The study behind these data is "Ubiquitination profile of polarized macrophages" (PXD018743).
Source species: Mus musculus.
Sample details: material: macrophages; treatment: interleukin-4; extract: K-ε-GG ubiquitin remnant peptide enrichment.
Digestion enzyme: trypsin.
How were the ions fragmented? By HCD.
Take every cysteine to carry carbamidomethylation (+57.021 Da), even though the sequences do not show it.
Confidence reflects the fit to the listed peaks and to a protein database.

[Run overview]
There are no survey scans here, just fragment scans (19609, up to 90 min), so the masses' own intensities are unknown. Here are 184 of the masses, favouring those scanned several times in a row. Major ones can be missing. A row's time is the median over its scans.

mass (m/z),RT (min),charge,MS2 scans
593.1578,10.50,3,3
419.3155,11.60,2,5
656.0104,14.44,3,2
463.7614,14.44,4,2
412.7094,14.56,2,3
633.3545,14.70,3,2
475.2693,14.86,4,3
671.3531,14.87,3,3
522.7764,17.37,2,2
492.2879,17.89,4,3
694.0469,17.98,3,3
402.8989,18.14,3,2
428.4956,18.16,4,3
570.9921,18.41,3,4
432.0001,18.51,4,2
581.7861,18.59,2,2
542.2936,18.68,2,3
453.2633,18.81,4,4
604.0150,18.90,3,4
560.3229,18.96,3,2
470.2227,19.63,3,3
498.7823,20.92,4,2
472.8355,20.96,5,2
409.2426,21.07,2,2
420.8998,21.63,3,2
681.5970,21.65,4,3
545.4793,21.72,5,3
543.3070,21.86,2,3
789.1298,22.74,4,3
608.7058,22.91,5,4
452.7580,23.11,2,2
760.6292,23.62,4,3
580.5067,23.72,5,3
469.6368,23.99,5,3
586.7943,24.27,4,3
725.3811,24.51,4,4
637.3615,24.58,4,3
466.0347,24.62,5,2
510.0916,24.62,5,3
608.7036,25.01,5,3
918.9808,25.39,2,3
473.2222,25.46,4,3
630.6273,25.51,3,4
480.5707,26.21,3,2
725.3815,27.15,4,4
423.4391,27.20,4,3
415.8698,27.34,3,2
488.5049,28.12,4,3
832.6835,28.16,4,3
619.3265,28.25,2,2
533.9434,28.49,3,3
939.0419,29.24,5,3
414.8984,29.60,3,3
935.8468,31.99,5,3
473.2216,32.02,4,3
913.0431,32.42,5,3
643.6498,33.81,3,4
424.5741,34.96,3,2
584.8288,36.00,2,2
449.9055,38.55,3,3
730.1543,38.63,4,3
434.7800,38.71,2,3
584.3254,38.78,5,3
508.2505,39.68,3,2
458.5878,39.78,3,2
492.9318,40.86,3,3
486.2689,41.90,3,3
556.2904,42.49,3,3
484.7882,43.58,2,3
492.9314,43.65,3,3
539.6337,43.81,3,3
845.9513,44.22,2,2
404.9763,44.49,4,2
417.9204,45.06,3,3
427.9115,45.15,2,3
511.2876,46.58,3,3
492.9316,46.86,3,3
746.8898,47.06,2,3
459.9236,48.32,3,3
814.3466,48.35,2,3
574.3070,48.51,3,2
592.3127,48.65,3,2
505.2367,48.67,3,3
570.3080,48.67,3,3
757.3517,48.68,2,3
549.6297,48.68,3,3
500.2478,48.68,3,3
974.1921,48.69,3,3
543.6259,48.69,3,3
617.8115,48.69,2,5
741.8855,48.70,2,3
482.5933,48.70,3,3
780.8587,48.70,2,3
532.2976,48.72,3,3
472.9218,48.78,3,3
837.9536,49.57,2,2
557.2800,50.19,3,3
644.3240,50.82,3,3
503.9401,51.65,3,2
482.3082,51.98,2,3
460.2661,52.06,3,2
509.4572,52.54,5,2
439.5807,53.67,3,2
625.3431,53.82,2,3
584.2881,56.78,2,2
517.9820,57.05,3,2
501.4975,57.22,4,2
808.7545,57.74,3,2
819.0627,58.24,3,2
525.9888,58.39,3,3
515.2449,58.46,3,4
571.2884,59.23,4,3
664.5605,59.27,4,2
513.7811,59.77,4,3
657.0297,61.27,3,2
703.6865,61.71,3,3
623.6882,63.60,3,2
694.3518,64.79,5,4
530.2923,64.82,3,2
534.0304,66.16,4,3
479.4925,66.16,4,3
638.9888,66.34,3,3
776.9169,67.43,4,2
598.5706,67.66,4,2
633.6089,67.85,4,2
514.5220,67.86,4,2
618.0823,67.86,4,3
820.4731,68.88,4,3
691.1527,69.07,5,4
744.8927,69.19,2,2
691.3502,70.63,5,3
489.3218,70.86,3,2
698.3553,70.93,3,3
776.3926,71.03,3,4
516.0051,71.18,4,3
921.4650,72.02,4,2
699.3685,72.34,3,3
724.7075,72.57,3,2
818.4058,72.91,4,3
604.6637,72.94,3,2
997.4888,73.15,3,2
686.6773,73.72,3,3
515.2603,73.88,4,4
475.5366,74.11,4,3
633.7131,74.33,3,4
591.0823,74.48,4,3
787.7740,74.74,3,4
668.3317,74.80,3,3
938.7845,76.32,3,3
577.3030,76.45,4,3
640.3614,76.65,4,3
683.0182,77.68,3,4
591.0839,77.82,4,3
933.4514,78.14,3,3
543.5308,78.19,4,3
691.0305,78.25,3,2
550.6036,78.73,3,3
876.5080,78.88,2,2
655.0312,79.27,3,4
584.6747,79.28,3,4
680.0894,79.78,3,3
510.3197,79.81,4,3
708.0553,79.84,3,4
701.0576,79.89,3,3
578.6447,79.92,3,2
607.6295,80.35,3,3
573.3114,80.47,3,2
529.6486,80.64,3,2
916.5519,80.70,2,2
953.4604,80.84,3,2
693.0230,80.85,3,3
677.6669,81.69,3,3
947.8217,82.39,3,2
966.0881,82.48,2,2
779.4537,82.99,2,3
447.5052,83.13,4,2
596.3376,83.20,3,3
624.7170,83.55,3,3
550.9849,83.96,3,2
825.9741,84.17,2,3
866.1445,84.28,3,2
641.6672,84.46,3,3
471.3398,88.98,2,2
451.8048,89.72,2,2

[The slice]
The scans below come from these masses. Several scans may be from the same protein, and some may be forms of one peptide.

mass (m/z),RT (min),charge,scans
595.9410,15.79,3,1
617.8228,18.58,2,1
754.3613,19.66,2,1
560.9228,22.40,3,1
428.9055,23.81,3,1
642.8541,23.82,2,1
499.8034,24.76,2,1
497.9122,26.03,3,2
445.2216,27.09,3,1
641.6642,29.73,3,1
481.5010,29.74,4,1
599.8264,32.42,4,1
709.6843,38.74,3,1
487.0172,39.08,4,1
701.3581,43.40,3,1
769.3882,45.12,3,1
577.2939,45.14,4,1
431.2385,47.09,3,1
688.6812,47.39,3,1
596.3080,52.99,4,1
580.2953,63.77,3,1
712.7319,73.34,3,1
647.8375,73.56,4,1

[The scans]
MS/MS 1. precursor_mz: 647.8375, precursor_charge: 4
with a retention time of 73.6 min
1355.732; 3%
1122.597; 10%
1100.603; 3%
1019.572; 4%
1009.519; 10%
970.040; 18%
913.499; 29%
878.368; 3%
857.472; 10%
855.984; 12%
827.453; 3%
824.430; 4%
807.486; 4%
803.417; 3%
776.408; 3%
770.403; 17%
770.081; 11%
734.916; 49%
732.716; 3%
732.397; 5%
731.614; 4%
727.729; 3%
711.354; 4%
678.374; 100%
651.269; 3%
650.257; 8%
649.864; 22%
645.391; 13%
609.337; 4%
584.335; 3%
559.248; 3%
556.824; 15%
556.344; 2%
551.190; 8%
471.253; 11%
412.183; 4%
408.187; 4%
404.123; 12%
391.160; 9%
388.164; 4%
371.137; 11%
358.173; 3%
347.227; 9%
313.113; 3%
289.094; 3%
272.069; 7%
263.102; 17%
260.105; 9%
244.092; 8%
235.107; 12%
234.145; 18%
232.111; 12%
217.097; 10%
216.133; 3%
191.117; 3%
Leading candidate: FDQCVLDK[GG]LGWVRPDLGQLSK
Confidence: 99%
Fragment ions:
m/z 216.133: y2-18
m/z 232.111: int(CV-28)
m/z 234.145: y2
m/z 235.107: a2
m/z 244.092: int(DQ)
m/z 260.105: int(CV)
m/z 263.102: b2
m/z 289.094: int(QC)
m/z 347.227: y3
m/z 358.173: int(DK[GG])
m/z 388.164: int(QCV)
m/z 391.160: b3
m/z 404.123: int(DQC)
m/z 471.253: int(LDK[GG])
m/z 551.190: b4
m/z 556.824: y10(2+)
m/z 584.335: int(LDK[GG]L)
m/z 609.337: y15(3+)
m/z 645.391: y6
m/z 649.864: y11(2+)
m/z 650.257: b5
m/z 678.374: y12(2+)
m/z 734.916: y13(2+)
m/z 855.984: y14(2+)
m/z 857.472: y8
m/z 878.368: b7
m/z 913.499: y15(2+)
m/z 970.040: y16(2+)
m/z 1019.572: y17(2+)
m/z 1355.732: y12

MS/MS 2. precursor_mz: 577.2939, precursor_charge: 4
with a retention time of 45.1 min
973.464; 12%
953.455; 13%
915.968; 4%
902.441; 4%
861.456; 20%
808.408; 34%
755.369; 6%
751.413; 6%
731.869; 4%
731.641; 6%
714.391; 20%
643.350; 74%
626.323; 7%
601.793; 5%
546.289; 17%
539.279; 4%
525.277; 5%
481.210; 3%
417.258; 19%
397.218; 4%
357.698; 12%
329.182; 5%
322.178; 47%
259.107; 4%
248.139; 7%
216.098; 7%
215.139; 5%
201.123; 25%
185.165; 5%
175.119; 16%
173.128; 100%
Leading candidate: SLQFTNPGK[GG]QTEFAPEGGKR
Confidence: 99%
Fragment ions:
m/z 173.128: a2
m/z 175.119: y1
m/z 201.123: b2
m/z 216.098: int(TN)
m/z 322.178: y6(2+)
m/z 329.182: b3
m/z 357.698: y7(2+)
m/z 397.218: int(PGK[GG])
m/z 417.258: y4
m/z 525.277: int(PGK[GG]Q)
m/z 539.279: y14(3+)
m/z 546.289: y5
m/z 601.793: y11-17(2+)
m/z 626.323: y6-17
m/z 643.350: y6
m/z 714.391: y7
m/z 755.369: int(PGK[GG]QTE)
m/z 808.408: y14(2+)
m/z 861.456: y8
m/z 915.968: y16(2+)
m/z 973.464: y9-17

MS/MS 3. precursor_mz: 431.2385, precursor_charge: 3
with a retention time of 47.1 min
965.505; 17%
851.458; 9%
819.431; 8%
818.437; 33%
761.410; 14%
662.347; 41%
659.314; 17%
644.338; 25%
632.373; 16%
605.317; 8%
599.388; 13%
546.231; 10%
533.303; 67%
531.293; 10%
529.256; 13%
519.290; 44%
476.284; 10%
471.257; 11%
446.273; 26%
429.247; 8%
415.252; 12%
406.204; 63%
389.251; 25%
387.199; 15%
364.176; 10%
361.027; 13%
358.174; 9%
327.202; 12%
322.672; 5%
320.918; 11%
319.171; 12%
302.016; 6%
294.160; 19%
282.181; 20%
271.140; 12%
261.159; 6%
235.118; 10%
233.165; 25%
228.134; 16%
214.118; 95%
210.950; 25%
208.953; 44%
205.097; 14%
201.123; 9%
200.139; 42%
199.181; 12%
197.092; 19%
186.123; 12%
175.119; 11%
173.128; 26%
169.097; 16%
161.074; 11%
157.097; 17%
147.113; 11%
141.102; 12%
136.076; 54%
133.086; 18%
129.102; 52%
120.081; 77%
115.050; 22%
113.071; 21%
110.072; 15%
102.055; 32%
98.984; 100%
Leading candidate: VNIFGVESGK[GG]K
Confidence: 99%
Fragment ions:
m/z 102.055: imm. E
m/z 120.081: imm. F
m/z 129.102: y1-18
m/z 147.113: y1
m/z 186.123: a2
m/z 197.092: b2-17
m/z 214.118: b2
m/z 322.672: y5-18(2+)
m/z 327.202: b3
m/z 387.199: int(SGK[GG])
m/z 389.251: y2
m/z 429.247: y3-17
m/z 446.273: y3
m/z 531.293: b5
m/z 533.303: y4
m/z 644.338: y5-18
m/z 662.347: y5
m/z 761.410: y6
m/z 818.437: y7
m/z 965.505: y8

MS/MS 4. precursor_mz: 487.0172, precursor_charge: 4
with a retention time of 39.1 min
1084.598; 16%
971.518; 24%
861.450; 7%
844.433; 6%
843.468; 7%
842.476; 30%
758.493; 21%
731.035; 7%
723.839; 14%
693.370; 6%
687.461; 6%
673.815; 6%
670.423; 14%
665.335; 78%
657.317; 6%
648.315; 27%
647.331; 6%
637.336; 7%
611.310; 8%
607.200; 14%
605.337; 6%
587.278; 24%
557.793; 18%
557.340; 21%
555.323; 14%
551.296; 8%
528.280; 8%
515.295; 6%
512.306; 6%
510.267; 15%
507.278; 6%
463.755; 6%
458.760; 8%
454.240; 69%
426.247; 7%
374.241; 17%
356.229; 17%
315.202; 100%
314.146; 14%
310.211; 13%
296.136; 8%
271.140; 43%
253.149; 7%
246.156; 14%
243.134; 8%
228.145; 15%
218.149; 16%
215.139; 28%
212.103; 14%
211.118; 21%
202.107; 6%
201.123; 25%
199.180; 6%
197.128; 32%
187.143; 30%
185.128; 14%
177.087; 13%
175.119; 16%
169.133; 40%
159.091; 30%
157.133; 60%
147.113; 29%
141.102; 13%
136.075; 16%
Leading candidate: ARPEPNPVIEGDLK[GG]PAK
Confidence: 99%
Fragment ions:
m/z 147.113: y1
m/z 169.133: int(PV-28)
m/z 197.128: int(PV)
m/z 201.123: y2-17
m/z 211.118: b2-17
m/z 212.103: int(PN)
m/z 215.139: int(IE-28)
m/z 218.149: y2
m/z 228.145: b2
m/z 243.134: int(IE)
m/z 310.211: int(PVI)
m/z 315.202: y3
m/z 356.229: int(LK[GG])
m/z 426.247: a4
m/z 454.240: b4
m/z 528.280: int(GDLK[GG])
m/z 551.296: b5
m/z 557.340: y4
m/z 637.336: a6
m/z 647.331: b6-18
m/z 648.315: b6-17
m/z 665.335: b6
m/z 670.423: y5
m/z 842.476: y7
m/z 844.433: b8-17
m/z 861.450: b8
m/z 971.518: y8
m/z 1084.598: y9

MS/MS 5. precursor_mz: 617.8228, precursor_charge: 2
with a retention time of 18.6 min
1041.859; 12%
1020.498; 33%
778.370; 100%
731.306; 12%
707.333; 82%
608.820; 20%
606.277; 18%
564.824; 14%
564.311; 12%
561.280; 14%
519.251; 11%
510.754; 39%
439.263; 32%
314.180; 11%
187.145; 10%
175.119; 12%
Leading candidate: LTK[GG]ATSAASDR
Confidence: 99%
Fragment ions:
m/z 175.119: y1
m/z 187.145: a2
m/z 314.180: int(K[GG]A)
m/z 439.263: b3-18
m/z 510.754: y9(2+)
m/z 519.251: y5
m/z 561.280: y10(2+)
m/z 606.277: y6
m/z 608.820: precursor-18(2+)
m/z 707.333: y7
m/z 778.370: y8
m/z 1020.498: y9

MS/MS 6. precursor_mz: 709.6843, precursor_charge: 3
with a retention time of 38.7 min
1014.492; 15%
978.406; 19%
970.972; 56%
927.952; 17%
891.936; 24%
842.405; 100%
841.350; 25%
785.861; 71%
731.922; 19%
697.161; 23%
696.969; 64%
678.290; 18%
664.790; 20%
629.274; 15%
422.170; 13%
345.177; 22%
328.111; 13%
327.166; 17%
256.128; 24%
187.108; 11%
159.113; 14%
Leading candidate: VSSAVLK[GG]AAAHHYGAQCDK
Confidence: 99%
Fragment ions:
m/z 159.113: a2
m/z 187.108: b2
m/z 256.128: b3-18
m/z 327.166: b4-18
m/z 345.177: b4
m/z 422.170: y3
m/z 629.274: y11(2+)
m/z 664.790: y12(2+)
m/z 678.290: y6
m/z 785.861: y13(2+)
m/z 841.350: y7
m/z 842.405: y14(2+)
m/z 891.936: y15(2+)
m/z 970.972: y17(2+)
m/z 978.406: y8
m/z 1014.492: y18(2+)

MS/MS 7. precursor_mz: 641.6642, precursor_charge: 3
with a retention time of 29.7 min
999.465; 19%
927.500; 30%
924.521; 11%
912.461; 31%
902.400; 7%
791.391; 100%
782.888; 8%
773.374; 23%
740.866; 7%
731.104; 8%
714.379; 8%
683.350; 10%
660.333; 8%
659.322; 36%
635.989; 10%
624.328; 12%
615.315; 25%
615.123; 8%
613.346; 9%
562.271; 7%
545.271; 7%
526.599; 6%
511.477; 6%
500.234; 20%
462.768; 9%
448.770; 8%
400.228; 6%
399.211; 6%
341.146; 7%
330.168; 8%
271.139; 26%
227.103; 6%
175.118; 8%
Leading candidate: VK[GG]TDRPLPENPYHSR
Confidence: 99%
Fragment ions:
m/z 175.118: y1
m/z 227.103: int(PE)
m/z 271.139: b4-17(2+)
m/z 330.168: y5(2+)
m/z 341.146: int(PEN)
m/z 399.211: y3
m/z 462.768: b7(2+)
m/z 500.234: y8(2+)
m/z 562.271: y4
m/z 615.315: int(K[GG]TDR)
m/z 624.328: b10-17(2+)
m/z 635.989: precursor-17(3+)
m/z 659.322: y5
m/z 683.350: y11(2+)
m/z 714.379: b5
m/z 740.866: y12(2+)
m/z 773.374: y6
m/z 782.888: y13-17(2+)
m/z 791.391: y13(2+)
m/z 902.400: y7
m/z 912.461: y14(2+)
m/z 924.521: b7
m/z 999.465: y8

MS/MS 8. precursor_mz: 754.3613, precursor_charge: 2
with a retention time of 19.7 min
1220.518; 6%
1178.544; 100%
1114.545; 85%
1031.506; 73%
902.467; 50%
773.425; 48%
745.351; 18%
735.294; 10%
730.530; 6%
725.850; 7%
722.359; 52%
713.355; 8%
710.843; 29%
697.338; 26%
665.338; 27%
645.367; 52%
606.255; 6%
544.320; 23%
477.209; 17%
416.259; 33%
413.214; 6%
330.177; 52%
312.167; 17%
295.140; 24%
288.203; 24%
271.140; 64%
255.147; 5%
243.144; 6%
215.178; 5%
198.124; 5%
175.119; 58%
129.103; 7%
Leading candidate: SK[GG]M[Oxidation]EEQTQQIR
Confidence: 99%
Fragment ions:
m/z 175.119: y1
m/z 288.203: y2
m/z 312.167: b2-18
m/z 330.177: b2
m/z 413.214: b3-64
m/z 416.259: y3
m/z 477.209: b3
m/z 544.320: y4
m/z 606.255: b4
m/z 645.367: y5
m/z 710.843: y10(2+)
m/z 722.359: precursor-64(2+)
m/z 735.294: b5
m/z 745.351: precursor-18(2+)
m/z 773.425: y6
m/z 902.467: y7
m/z 1031.506: y8
m/z 1114.545: y9-64
m/z 1178.544: y9
m/z 1220.518: b9

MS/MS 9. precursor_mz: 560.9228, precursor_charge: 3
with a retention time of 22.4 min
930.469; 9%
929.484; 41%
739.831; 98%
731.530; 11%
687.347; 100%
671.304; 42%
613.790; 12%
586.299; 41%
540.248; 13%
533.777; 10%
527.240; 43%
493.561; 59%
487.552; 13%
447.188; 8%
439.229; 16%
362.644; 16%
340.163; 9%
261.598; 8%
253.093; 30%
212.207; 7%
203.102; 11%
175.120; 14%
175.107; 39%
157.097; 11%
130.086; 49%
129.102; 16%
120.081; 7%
Leading candidate: TTHDCHK[GG]TFYTR
Confidence: 99%
Fragment ions:
m/z 120.081: imm. F
m/z 175.107: a2
m/z 175.120: y1
m/z 203.102: b2
m/z 253.093: int(HD)
m/z 340.163: b3
m/z 439.229: y3
m/z 493.561: y10(3+)
m/z 527.240: y11(3+)
m/z 533.777: y7(2+)
m/z 586.299: y4
m/z 613.790: y8(2+)
m/z 671.304: y9(2+)
m/z 687.347: y5
m/z 739.831: y10(2+)
m/z 929.484: y6

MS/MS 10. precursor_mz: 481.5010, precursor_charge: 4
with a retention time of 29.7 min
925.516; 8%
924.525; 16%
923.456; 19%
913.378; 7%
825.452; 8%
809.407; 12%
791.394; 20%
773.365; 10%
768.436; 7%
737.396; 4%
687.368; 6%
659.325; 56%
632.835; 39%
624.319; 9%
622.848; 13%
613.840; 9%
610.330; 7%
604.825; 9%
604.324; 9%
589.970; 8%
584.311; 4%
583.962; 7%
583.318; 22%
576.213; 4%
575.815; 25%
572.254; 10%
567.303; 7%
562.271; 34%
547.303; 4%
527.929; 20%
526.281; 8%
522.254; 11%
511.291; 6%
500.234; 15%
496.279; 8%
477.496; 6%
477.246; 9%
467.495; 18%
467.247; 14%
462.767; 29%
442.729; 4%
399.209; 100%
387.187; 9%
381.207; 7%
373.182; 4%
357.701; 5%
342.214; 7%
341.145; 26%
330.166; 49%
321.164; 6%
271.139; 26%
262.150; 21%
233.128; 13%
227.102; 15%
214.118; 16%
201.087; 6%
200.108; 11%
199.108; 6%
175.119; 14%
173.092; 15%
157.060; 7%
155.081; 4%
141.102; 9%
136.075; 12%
The same neutral mass as scan 7, in a different charge state and at about the same time. Shared peaks include scan 7's y1, y3, y4, y5, y5(2+), y6, y8(2+) and y13(2+).
Leading candidate: VK[GG]TDRPLPENPYHSR
Confidence: 99%
Fragment ions:
m/z 136.075: imm. Y
m/z 175.119: y1
m/z 199.108: int(PE-28)
m/z 200.108: y3(2+)
m/z 227.102: int(PE)
m/z 262.150: y2
m/z 321.164: y5-18(2+)
m/z 330.166: y5(2+)
m/z 341.145: int(PEN)
m/z 342.214: b2
m/z 357.701: b5(2+)
m/z 373.182: int(TDR)
m/z 387.187: y6(2+)
m/z 399.209: y3
m/z 462.767: b7(2+)
m/z 477.246: precursor-17(4+)
m/z 477.496: precursor-17(4+) M+1
m/z 500.234: y8(2+)
m/z 511.291: b8(2+)
m/z 527.929: y13(3+)
m/z 562.271: y4
m/z 567.303: b9-17(2+)
m/z 575.815: b9(2+)
m/z 624.319: b10-17(2+)
m/z 632.835: b10(2+)
m/z 659.325: y5
m/z 773.365: y6
m/z 791.394: y13(2+)
m/z 924.525: b7

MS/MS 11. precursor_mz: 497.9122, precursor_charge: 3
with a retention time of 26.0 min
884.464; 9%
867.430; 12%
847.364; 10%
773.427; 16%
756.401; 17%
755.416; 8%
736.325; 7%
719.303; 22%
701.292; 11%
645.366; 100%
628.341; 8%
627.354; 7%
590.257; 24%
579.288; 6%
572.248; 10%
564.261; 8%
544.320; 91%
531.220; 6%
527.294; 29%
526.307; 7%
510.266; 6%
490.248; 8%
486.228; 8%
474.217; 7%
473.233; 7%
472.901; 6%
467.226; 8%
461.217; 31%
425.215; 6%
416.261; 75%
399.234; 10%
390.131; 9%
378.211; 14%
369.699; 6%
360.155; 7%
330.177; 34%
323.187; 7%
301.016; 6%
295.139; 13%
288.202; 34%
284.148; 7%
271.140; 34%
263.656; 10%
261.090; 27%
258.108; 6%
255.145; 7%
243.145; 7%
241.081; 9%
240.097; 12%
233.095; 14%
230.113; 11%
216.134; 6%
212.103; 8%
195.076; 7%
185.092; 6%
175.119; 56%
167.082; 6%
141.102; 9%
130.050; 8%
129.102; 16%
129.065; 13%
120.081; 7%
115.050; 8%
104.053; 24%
Against scan 8, this peptide measures about 15.99 Da lighter. Recurring here: that scan's b2, y1, y2, y3, y4, y5 and y6. Moved by the same mass: scan 8's b3 to 461.217, b4 to 590.257, b5 to 719.303.
Leading candidate: SK[GG]MEEQTQQIR
Confidence: 98%
Fragment ions:
m/z 104.053: imm. M
m/z 175.119: y1
m/z 212.103: int(QT-18)
m/z 230.113: int(QT)
m/z 233.095: int(ME-28)
m/z 240.097: int(EQ-18)
m/z 258.108: int(EQ)
m/z 261.090: int(ME)
m/z 288.202: y2
m/z 323.187: y5(2+)
m/z 330.177: b2
m/z 360.155: b5(2+)
m/z 378.211: y6-18(2+)
m/z 390.131: int(MEE)
m/z 399.234: y3-17
m/z 416.261: y3
m/z 461.217: b3
m/z 486.228: int(QTQQ)
m/z 526.307: y4-18
m/z 527.294: y4-17
m/z 544.320: y4
m/z 572.248: b4-18
m/z 590.257: b4
m/z 627.354: y5-18
m/z 628.341: y5-17
m/z 645.366: y5
m/z 701.292: b5-18
m/z 719.303: b5
m/z 755.416: y6-18
m/z 756.401: y6-17
m/z 773.427: y6
m/z 847.364: b6
m/z 884.464: y7-18

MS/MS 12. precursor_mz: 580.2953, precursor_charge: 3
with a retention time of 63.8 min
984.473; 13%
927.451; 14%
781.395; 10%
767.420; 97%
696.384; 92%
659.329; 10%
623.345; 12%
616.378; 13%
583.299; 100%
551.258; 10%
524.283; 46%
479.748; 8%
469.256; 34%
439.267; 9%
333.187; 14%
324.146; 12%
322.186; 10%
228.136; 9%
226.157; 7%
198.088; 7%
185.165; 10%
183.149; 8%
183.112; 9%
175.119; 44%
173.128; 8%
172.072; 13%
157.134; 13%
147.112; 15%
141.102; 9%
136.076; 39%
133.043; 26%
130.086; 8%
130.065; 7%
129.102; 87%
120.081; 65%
Leading candidate: EGK[GG]LVNGCALNFFR
Confidence: 99%
Fragment ions:
m/z 120.081: imm. F
m/z 133.043: imm. C(cam)
m/z 172.072: int(NG)
m/z 175.119: y1
m/z 228.136: int(LN)
m/z 322.186: y2
m/z 469.256: y3
m/z 524.283: b4-18
m/z 583.299: y4
m/z 696.384: y5
m/z 767.420: y6
m/z 927.451: y7
m/z 984.473: y8

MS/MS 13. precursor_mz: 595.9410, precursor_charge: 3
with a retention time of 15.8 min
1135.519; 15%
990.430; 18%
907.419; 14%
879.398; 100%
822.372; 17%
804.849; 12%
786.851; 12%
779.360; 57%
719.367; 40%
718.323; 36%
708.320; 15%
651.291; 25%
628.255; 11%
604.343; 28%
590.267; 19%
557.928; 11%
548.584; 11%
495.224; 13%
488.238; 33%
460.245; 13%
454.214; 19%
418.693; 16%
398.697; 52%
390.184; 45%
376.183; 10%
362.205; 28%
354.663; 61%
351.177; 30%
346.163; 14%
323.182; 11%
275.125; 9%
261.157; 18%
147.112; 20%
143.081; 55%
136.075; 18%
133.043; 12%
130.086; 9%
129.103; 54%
Leading candidate: AAAHHYGAQCDK[GG]TNK
Confidence: 99%
Fragment ions:
m/z 129.103: y1-18
m/z 130.086: y1-17
m/z 133.043: imm. C(cam)
m/z 136.075: imm. Y
m/z 143.081: b2
m/z 147.112: y1
m/z 261.157: y2
m/z 275.125: int(HH)
m/z 323.182: a4
m/z 346.163: int(AHH)
m/z 351.177: b4
m/z 354.663: b7(2+)
m/z 362.205: y3
m/z 390.184: b8(2+)
m/z 454.214: b9(2+)
m/z 460.245: a5
m/z 488.238: b5
m/z 495.224: y7-18(2+)
m/z 548.584: y13(3+)
m/z 590.267: precursor-17(3+)
m/z 604.343: y4
m/z 651.291: b6
m/z 708.320: b7
m/z 718.323: y11(2+)
m/z 719.367: y5
m/z 779.360: b8
m/z 786.851: y12(2+)
m/z 822.372: y13(2+)
m/z 879.398: y6
m/z 907.419: b9
m/z 990.430: y7-17
m/z 1135.519: y9

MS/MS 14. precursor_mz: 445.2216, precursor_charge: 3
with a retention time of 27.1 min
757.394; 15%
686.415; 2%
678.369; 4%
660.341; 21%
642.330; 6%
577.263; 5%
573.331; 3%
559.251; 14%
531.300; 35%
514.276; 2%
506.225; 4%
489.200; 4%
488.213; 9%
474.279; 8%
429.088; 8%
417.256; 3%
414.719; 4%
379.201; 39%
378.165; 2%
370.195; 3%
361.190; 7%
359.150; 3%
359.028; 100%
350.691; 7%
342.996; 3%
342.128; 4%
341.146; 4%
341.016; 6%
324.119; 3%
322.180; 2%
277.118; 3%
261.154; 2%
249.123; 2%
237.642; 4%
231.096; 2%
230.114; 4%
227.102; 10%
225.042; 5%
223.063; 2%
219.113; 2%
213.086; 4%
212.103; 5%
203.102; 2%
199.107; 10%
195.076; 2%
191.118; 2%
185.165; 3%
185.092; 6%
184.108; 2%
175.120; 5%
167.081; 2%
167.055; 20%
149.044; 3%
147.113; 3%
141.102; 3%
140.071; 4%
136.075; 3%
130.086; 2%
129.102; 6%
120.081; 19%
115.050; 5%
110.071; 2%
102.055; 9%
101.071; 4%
Leading candidate: QTEFAPEGGK[GG]R
Confidence: 99%
Fragment ions:
m/z 101.071: a1
m/z 102.055: imm. E
m/z 115.050: int(GG)
m/z 120.081: imm. F
m/z 175.120: y1
m/z 191.118: int(FA-28)
m/z 199.107: int(PE-28)
m/z 203.102: int(TE-28)
m/z 212.103: b2-18
m/z 213.086: b2-17
m/z 219.113: int(FA)
m/z 227.102: int(PE)
m/z 230.114: b2
m/z 231.096: int(TE)
m/z 237.642: y3(2+)
m/z 249.123: int(EF-28)
m/z 277.118: int(EF)
m/z 341.146: b3-18
m/z 342.128: b3-17
m/z 370.195: y6-18(2+)
m/z 378.165: int(TEF)
m/z 379.201: y6(2+)
m/z 414.719: y7(2+)
m/z 417.256: y2
m/z 474.279: y3
m/z 488.213: b4-18
m/z 489.200: b4-17
m/z 506.225: b4
m/z 514.276: y4-17
m/z 531.300: y4
m/z 559.251: b5-18
m/z 577.263: b5
m/z 642.330: y5-18
m/z 660.341: y5
m/z 757.394: y6

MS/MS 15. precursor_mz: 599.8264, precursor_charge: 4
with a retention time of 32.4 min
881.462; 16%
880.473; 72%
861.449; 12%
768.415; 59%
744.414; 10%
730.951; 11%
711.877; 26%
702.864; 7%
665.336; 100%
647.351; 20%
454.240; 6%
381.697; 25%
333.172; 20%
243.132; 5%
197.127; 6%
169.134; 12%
Compared with scan 4, this peptide measures about 451.24 Da heavier. Recurring here: that scan's b4, b6 and b8.
Leading candidate: ARPEPNPVIEGDLKPAK[GG]HGTR
Confidence: 90%
Fragment ions:
m/z 169.134: int(PV-28)
m/z 197.127: int(PV)
m/z 243.132: int(IE)
m/z 333.172: b6(2+)
m/z 381.697: b7(2+)
m/z 454.240: b4
m/z 647.351: y11(2+)
m/z 665.336: b6
m/z 702.864: y12-18(2+)
m/z 711.877: y12(2+)
m/z 768.415: y13(2+)
m/z 861.449: b8
m/z 880.473: y7

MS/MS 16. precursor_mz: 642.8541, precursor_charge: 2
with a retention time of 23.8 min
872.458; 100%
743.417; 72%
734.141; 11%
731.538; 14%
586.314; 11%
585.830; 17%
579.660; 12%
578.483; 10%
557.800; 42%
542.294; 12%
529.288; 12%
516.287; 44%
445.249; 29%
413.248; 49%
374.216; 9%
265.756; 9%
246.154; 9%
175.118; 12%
Leading candidate: LGK[GG]EVQAAQAR
Confidence: 99%
Fragment ions:
m/z 175.118: y1
m/z 246.154: y2
m/z 374.216: y3
m/z 413.248: b3
m/z 445.249: y4
m/z 516.287: y5
m/z 542.294: b4
m/z 557.800: y9(2+)
m/z 586.314: y10(2+)
m/z 743.417: y7
m/z 872.458: y8

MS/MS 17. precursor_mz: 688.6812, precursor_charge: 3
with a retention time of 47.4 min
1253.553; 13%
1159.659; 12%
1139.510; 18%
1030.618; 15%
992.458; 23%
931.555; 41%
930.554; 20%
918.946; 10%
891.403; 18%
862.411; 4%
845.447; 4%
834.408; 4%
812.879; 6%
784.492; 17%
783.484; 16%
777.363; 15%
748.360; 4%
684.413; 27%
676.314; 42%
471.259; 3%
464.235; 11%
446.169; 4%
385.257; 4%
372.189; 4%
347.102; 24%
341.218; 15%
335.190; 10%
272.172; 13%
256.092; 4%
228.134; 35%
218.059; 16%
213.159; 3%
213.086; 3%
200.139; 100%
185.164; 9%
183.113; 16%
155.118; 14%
Leading candidate: NILVEK[GG]NFTNTPDESTK
Confidence: 99%
Fragment ions:
m/z 185.164: int(LV-28)
m/z 200.139: a2
m/z 213.086: int(PD)
m/z 213.159: int(LV)
m/z 228.134: b2
m/z 335.190: y3
m/z 341.218: b3
m/z 372.189: int(EK[GG])
m/z 464.235: y4
m/z 471.259: int(VEK[GG])
m/z 676.314: y6
m/z 748.360: y12(2+)
m/z 777.363: y7
m/z 812.879: y13(2+)
m/z 862.411: y14(2+)
m/z 891.403: y8
m/z 918.946: y15(2+)
m/z 992.458: y9
m/z 1139.510: y10
m/z 1253.553: y11

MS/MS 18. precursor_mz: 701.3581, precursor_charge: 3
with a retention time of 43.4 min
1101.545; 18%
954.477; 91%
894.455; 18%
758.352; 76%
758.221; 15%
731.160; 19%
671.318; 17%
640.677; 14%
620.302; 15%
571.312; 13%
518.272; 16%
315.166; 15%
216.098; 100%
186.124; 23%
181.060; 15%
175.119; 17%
Leading candidate: SQVTLTK[GG]EFPVSSGSQHR
Confidence: 90%
Fragment ions:
m/z 175.119: y1
m/z 216.098: b2
m/z 315.166: b3
m/z 620.302: int(TK[GG]EF)
m/z 671.318: y6
m/z 758.352: y7
m/z 894.455: y15(2+)
m/z 954.477: y9
m/z 1101.545: y10

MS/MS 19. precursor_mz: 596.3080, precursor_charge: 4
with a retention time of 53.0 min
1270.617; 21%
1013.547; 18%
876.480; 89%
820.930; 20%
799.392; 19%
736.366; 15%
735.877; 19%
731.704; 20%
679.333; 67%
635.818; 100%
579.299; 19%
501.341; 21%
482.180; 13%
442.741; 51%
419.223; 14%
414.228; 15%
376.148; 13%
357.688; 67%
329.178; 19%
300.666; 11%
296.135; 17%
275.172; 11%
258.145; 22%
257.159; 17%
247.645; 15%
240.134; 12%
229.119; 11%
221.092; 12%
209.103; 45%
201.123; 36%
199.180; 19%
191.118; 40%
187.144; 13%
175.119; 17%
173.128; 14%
Leading candidate: HAGK[GG]AYGLLSPCHPYDILQK
Confidence: 99%
Fragment ions:
m/z 173.128: int(LS-28)
m/z 201.123: int(LS)
m/z 209.103: b2
m/z 221.092: int(YG)
m/z 229.119: int(DI)
m/z 257.159: y2-18
m/z 258.145: y2-17
m/z 275.172: y2
m/z 376.148: int(PYD)
m/z 482.180: int(SPCH)
m/z 501.341: y4
m/z 579.299: b5
m/z 635.818: y10(2+)
m/z 679.333: y11(2+)
m/z 735.877: y12(2+)
m/z 799.392: b7
m/z 820.930: y14(2+)
m/z 876.480: y7
m/z 1013.547: y8
m/z 1270.617: y10

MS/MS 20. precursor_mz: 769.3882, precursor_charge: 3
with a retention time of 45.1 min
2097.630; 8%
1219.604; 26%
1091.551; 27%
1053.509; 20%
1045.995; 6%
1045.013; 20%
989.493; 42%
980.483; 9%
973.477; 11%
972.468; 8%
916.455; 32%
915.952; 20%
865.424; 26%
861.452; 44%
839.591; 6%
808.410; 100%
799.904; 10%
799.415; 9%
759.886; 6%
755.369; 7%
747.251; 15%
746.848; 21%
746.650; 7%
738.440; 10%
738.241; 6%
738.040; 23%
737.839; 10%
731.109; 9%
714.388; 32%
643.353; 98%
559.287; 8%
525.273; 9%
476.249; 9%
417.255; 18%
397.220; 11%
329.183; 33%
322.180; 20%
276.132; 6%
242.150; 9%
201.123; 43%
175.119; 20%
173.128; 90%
The same neutral mass as scan 2, at another charge and at about the same time. Recurring here: that scan's y1, y4, y6, y6(2+), y7, y8, y14(2+) and y16(2+).
Leading candidate: SLQFTNPGK[GG]QTEFAPEGGKR
Confidence: 99%
Fragment ions:
m/z 173.128: a2
m/z 175.119: y1
m/z 201.123: b2
m/z 242.150: int(LQ)
m/z 276.132: int(QF)
m/z 322.180: y6(2+)
m/z 329.183: b3
m/z 397.220: int(PGK[GG])
m/z 417.255: y4
m/z 476.249: b4
m/z 559.287: b5-18
m/z 643.353: y6
m/z 714.388: y7
m/z 755.369: int(PGK[GG]QTE)
m/z 759.886: y13(2+)
m/z 799.415: y14-18(2+)
m/z 799.904: y14-17(2+)
m/z 808.410: y14(2+)
m/z 861.452: y8
m/z 865.424: y15(2+)
m/z 915.952: y16(2+)
m/z 916.455: y16(2+) M+1
m/z 973.477: y9-17
m/z 980.483: y17-18(2+)
m/z 989.493: y17(2+)
m/z 1045.013: y18-17(2+)
m/z 1053.509: y18(2+)
m/z 1091.551: y10
m/z 1219.604: y11

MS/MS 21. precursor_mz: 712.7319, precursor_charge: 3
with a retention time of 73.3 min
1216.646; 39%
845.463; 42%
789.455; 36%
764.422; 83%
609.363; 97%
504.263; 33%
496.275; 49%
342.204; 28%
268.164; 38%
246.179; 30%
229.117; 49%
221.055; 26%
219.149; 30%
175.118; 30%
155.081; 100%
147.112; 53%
Leading candidate: PGIVELPTLEELK[GG]VEEVK
Confidence: 99%
Fragment ions:
m/z 147.112: y1
m/z 155.081: b2
m/z 229.117: int(VE)
m/z 246.179: y2
m/z 268.164: b3
m/z 496.275: b5
m/z 504.263: y4
m/z 609.363: b6
m/z 764.422: y12(2+)
m/z 789.455: b8-18
m/z 845.463: y6
m/z 1216.646: y9

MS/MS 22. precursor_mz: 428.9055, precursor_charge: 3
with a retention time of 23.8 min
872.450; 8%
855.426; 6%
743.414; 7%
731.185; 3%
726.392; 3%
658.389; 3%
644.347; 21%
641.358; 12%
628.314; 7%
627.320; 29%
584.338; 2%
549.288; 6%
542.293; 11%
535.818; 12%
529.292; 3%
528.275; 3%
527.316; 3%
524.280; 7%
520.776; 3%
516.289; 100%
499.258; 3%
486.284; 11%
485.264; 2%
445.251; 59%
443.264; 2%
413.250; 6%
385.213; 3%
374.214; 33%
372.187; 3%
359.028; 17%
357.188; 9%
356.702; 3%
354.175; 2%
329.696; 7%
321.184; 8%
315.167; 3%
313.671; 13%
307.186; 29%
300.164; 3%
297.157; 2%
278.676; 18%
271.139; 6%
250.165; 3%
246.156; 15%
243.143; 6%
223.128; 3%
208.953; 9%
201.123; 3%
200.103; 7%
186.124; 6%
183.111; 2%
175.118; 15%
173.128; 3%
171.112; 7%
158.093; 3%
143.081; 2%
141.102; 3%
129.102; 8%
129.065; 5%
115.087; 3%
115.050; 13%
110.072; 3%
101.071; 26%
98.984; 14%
Same neutral mass as scan 16, in a different charge state and at about the same time. Recurring here: that scan's b4, y1, y2, y3, y4, y5, y7 and y8.
Leading candidate: LGK[GG]EVQAAQAR
Confidence: 99%
Fragment ions:
m/z 101.071: imm. Q
m/z 115.087: int(AA-28)
m/z 143.081: int(AA)
m/z 158.093: y1-17
m/z 171.112: b2
m/z 175.118: y1
m/z 200.103: int(QA)
m/z 223.128: y4(2+)
m/z 246.156: y2
m/z 271.139: int(QAA)
m/z 300.164: int(GK[GG])
m/z 321.184: b5(2+)
m/z 354.175: int(K[GG]E-18)
m/z 357.188: y3-17
m/z 372.187: int(K[GG]E)
m/z 374.214: y3
m/z 385.213: b6(2+)
m/z 413.250: b3
m/z 445.251: y4
m/z 499.258: y5-17
m/z 516.289: y5
m/z 524.280: b4-18
m/z 528.275: int(GK[GG]EV)
m/z 542.293: b4
m/z 549.288: y9-17(2+)
m/z 627.320: y6-17
m/z 641.358: b5
m/z 644.347: y6
m/z 726.392: y7-17
m/z 743.414: y7
m/z 855.426: y8-17
m/z 872.450: y8

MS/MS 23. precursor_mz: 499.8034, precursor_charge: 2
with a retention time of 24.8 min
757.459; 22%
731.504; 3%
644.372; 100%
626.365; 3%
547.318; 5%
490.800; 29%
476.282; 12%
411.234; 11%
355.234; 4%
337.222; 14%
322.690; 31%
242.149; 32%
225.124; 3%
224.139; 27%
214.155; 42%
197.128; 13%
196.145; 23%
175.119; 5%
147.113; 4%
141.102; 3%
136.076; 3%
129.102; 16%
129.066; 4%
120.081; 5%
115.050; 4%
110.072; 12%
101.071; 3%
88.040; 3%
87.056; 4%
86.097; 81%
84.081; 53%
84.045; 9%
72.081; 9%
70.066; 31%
Leading candidate: QIIPAK[GG]SK
Confidence: 99%
Fragment ions:
m/z 70.066: imm. P
m/z 84.045: imm. Q-17
m/z 84.081: imm. K-17
m/z 86.097: imm. L/I
m/z 101.071: a1
m/z 129.102: y1-18
m/z 147.113: y1
m/z 214.155: a2
m/z 224.139: b2-18
m/z 225.124: b2-17
m/z 242.149: b2
m/z 322.690: y5(2+)
m/z 337.222: b3-18
m/z 355.234: b3
m/z 411.234: int(PAK[GG])
m/z 476.282: y3
m/z 490.800: precursor-18(2+)
m/z 547.318: y4
m/z 626.365: y5-18
m/z 644.372: y5
m/z 757.459: y6

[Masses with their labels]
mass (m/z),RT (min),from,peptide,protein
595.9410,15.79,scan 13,AAAHHYGAQCDK[GG]TNK,Ndufa8
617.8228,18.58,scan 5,LTK[GG]ATSAASDR,Arl14ep
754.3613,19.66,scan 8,SK[GG]M[Oxidation]EEQTQQIR,Apoe
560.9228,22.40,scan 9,TTHDCHK[GG]TFYTR,Arl14ep
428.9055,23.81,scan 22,LGK[GG]EVQAAQAR,Apoe
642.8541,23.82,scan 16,LGK[GG]EVQAAQAR,Apoe
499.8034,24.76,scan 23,QIIPAK[GG]SK,Arl14ep
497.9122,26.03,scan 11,SK[GG]MEEQTQQIR,Apoe
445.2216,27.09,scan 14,QTEFAPEGGK[GG]R,Arl14ep
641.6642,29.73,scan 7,VK[GG]TDRPLPENPYHSR,Ndufa8
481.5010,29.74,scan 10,VK[GG]TDRPLPENPYHSR,Ndufa8
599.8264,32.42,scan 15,ARPEPNPVIEGDLKPAK[GG]HGTR,Ndufa8
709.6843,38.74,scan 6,VSSAVLK[GG]AAAHHYGAQCDK,Ndufa8
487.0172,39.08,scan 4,ARPEPNPVIEGDLK[GG]PAK,Ndufa8
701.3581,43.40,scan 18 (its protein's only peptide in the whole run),SQVTLTK[GG]EFPVSSGSQHR,Son (rests on one peptide)
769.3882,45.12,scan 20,SLQFTNPGK[GG]QTEFAPEGGKR,Arl14ep
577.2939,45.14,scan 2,SLQFTNPGK[GG]QTEFAPEGGKR,Arl14ep
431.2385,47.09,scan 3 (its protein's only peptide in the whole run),VNIFGVESGK[GG]K,Skic8 (rests on one peptide)
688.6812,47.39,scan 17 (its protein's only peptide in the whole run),NILVEK[GG]NFTNTPDESTK,Impact (rests on one peptide)
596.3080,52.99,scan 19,HAGK[GG]AYGLLSPCHPYDILQK,Arl14ep
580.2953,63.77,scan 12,EGK[GG]LVNGCALNFFR,Ndufa8
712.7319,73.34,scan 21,PGIVELPTLEELK[GG]VEEVK,Ndufa8
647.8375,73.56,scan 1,FDQCVLDK[GG]LGWVRPDLGQLSK,Ndufa8

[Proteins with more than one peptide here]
- Scans 1, 4, 6, 7, 10, 12, 13, 15 and 21: 8 peptides of NADH dehydrogenase [ubiquinone] 1 alpha subcomplex subunit 8 (Ndufa8, Q9DCJ5). These scans cover residues 2-41, 59-72, 107-127 and 131-166 of its 172 residues.
- Scans 2, 5, 9, 14, 19, 20 and 23: 6 peptides of ARL14 effector protein (Arl14ep, Q8BIX3). These scans cover residues 12-23, 150-169, 174-192 and 257-276 of its 276 residues.
- Scans 8, 11, 16 and 22: 2 peptides of Apolipoprotein E (Apoe, P08226). These scans cover residues 103-113 and 251-261 of its 311 residues.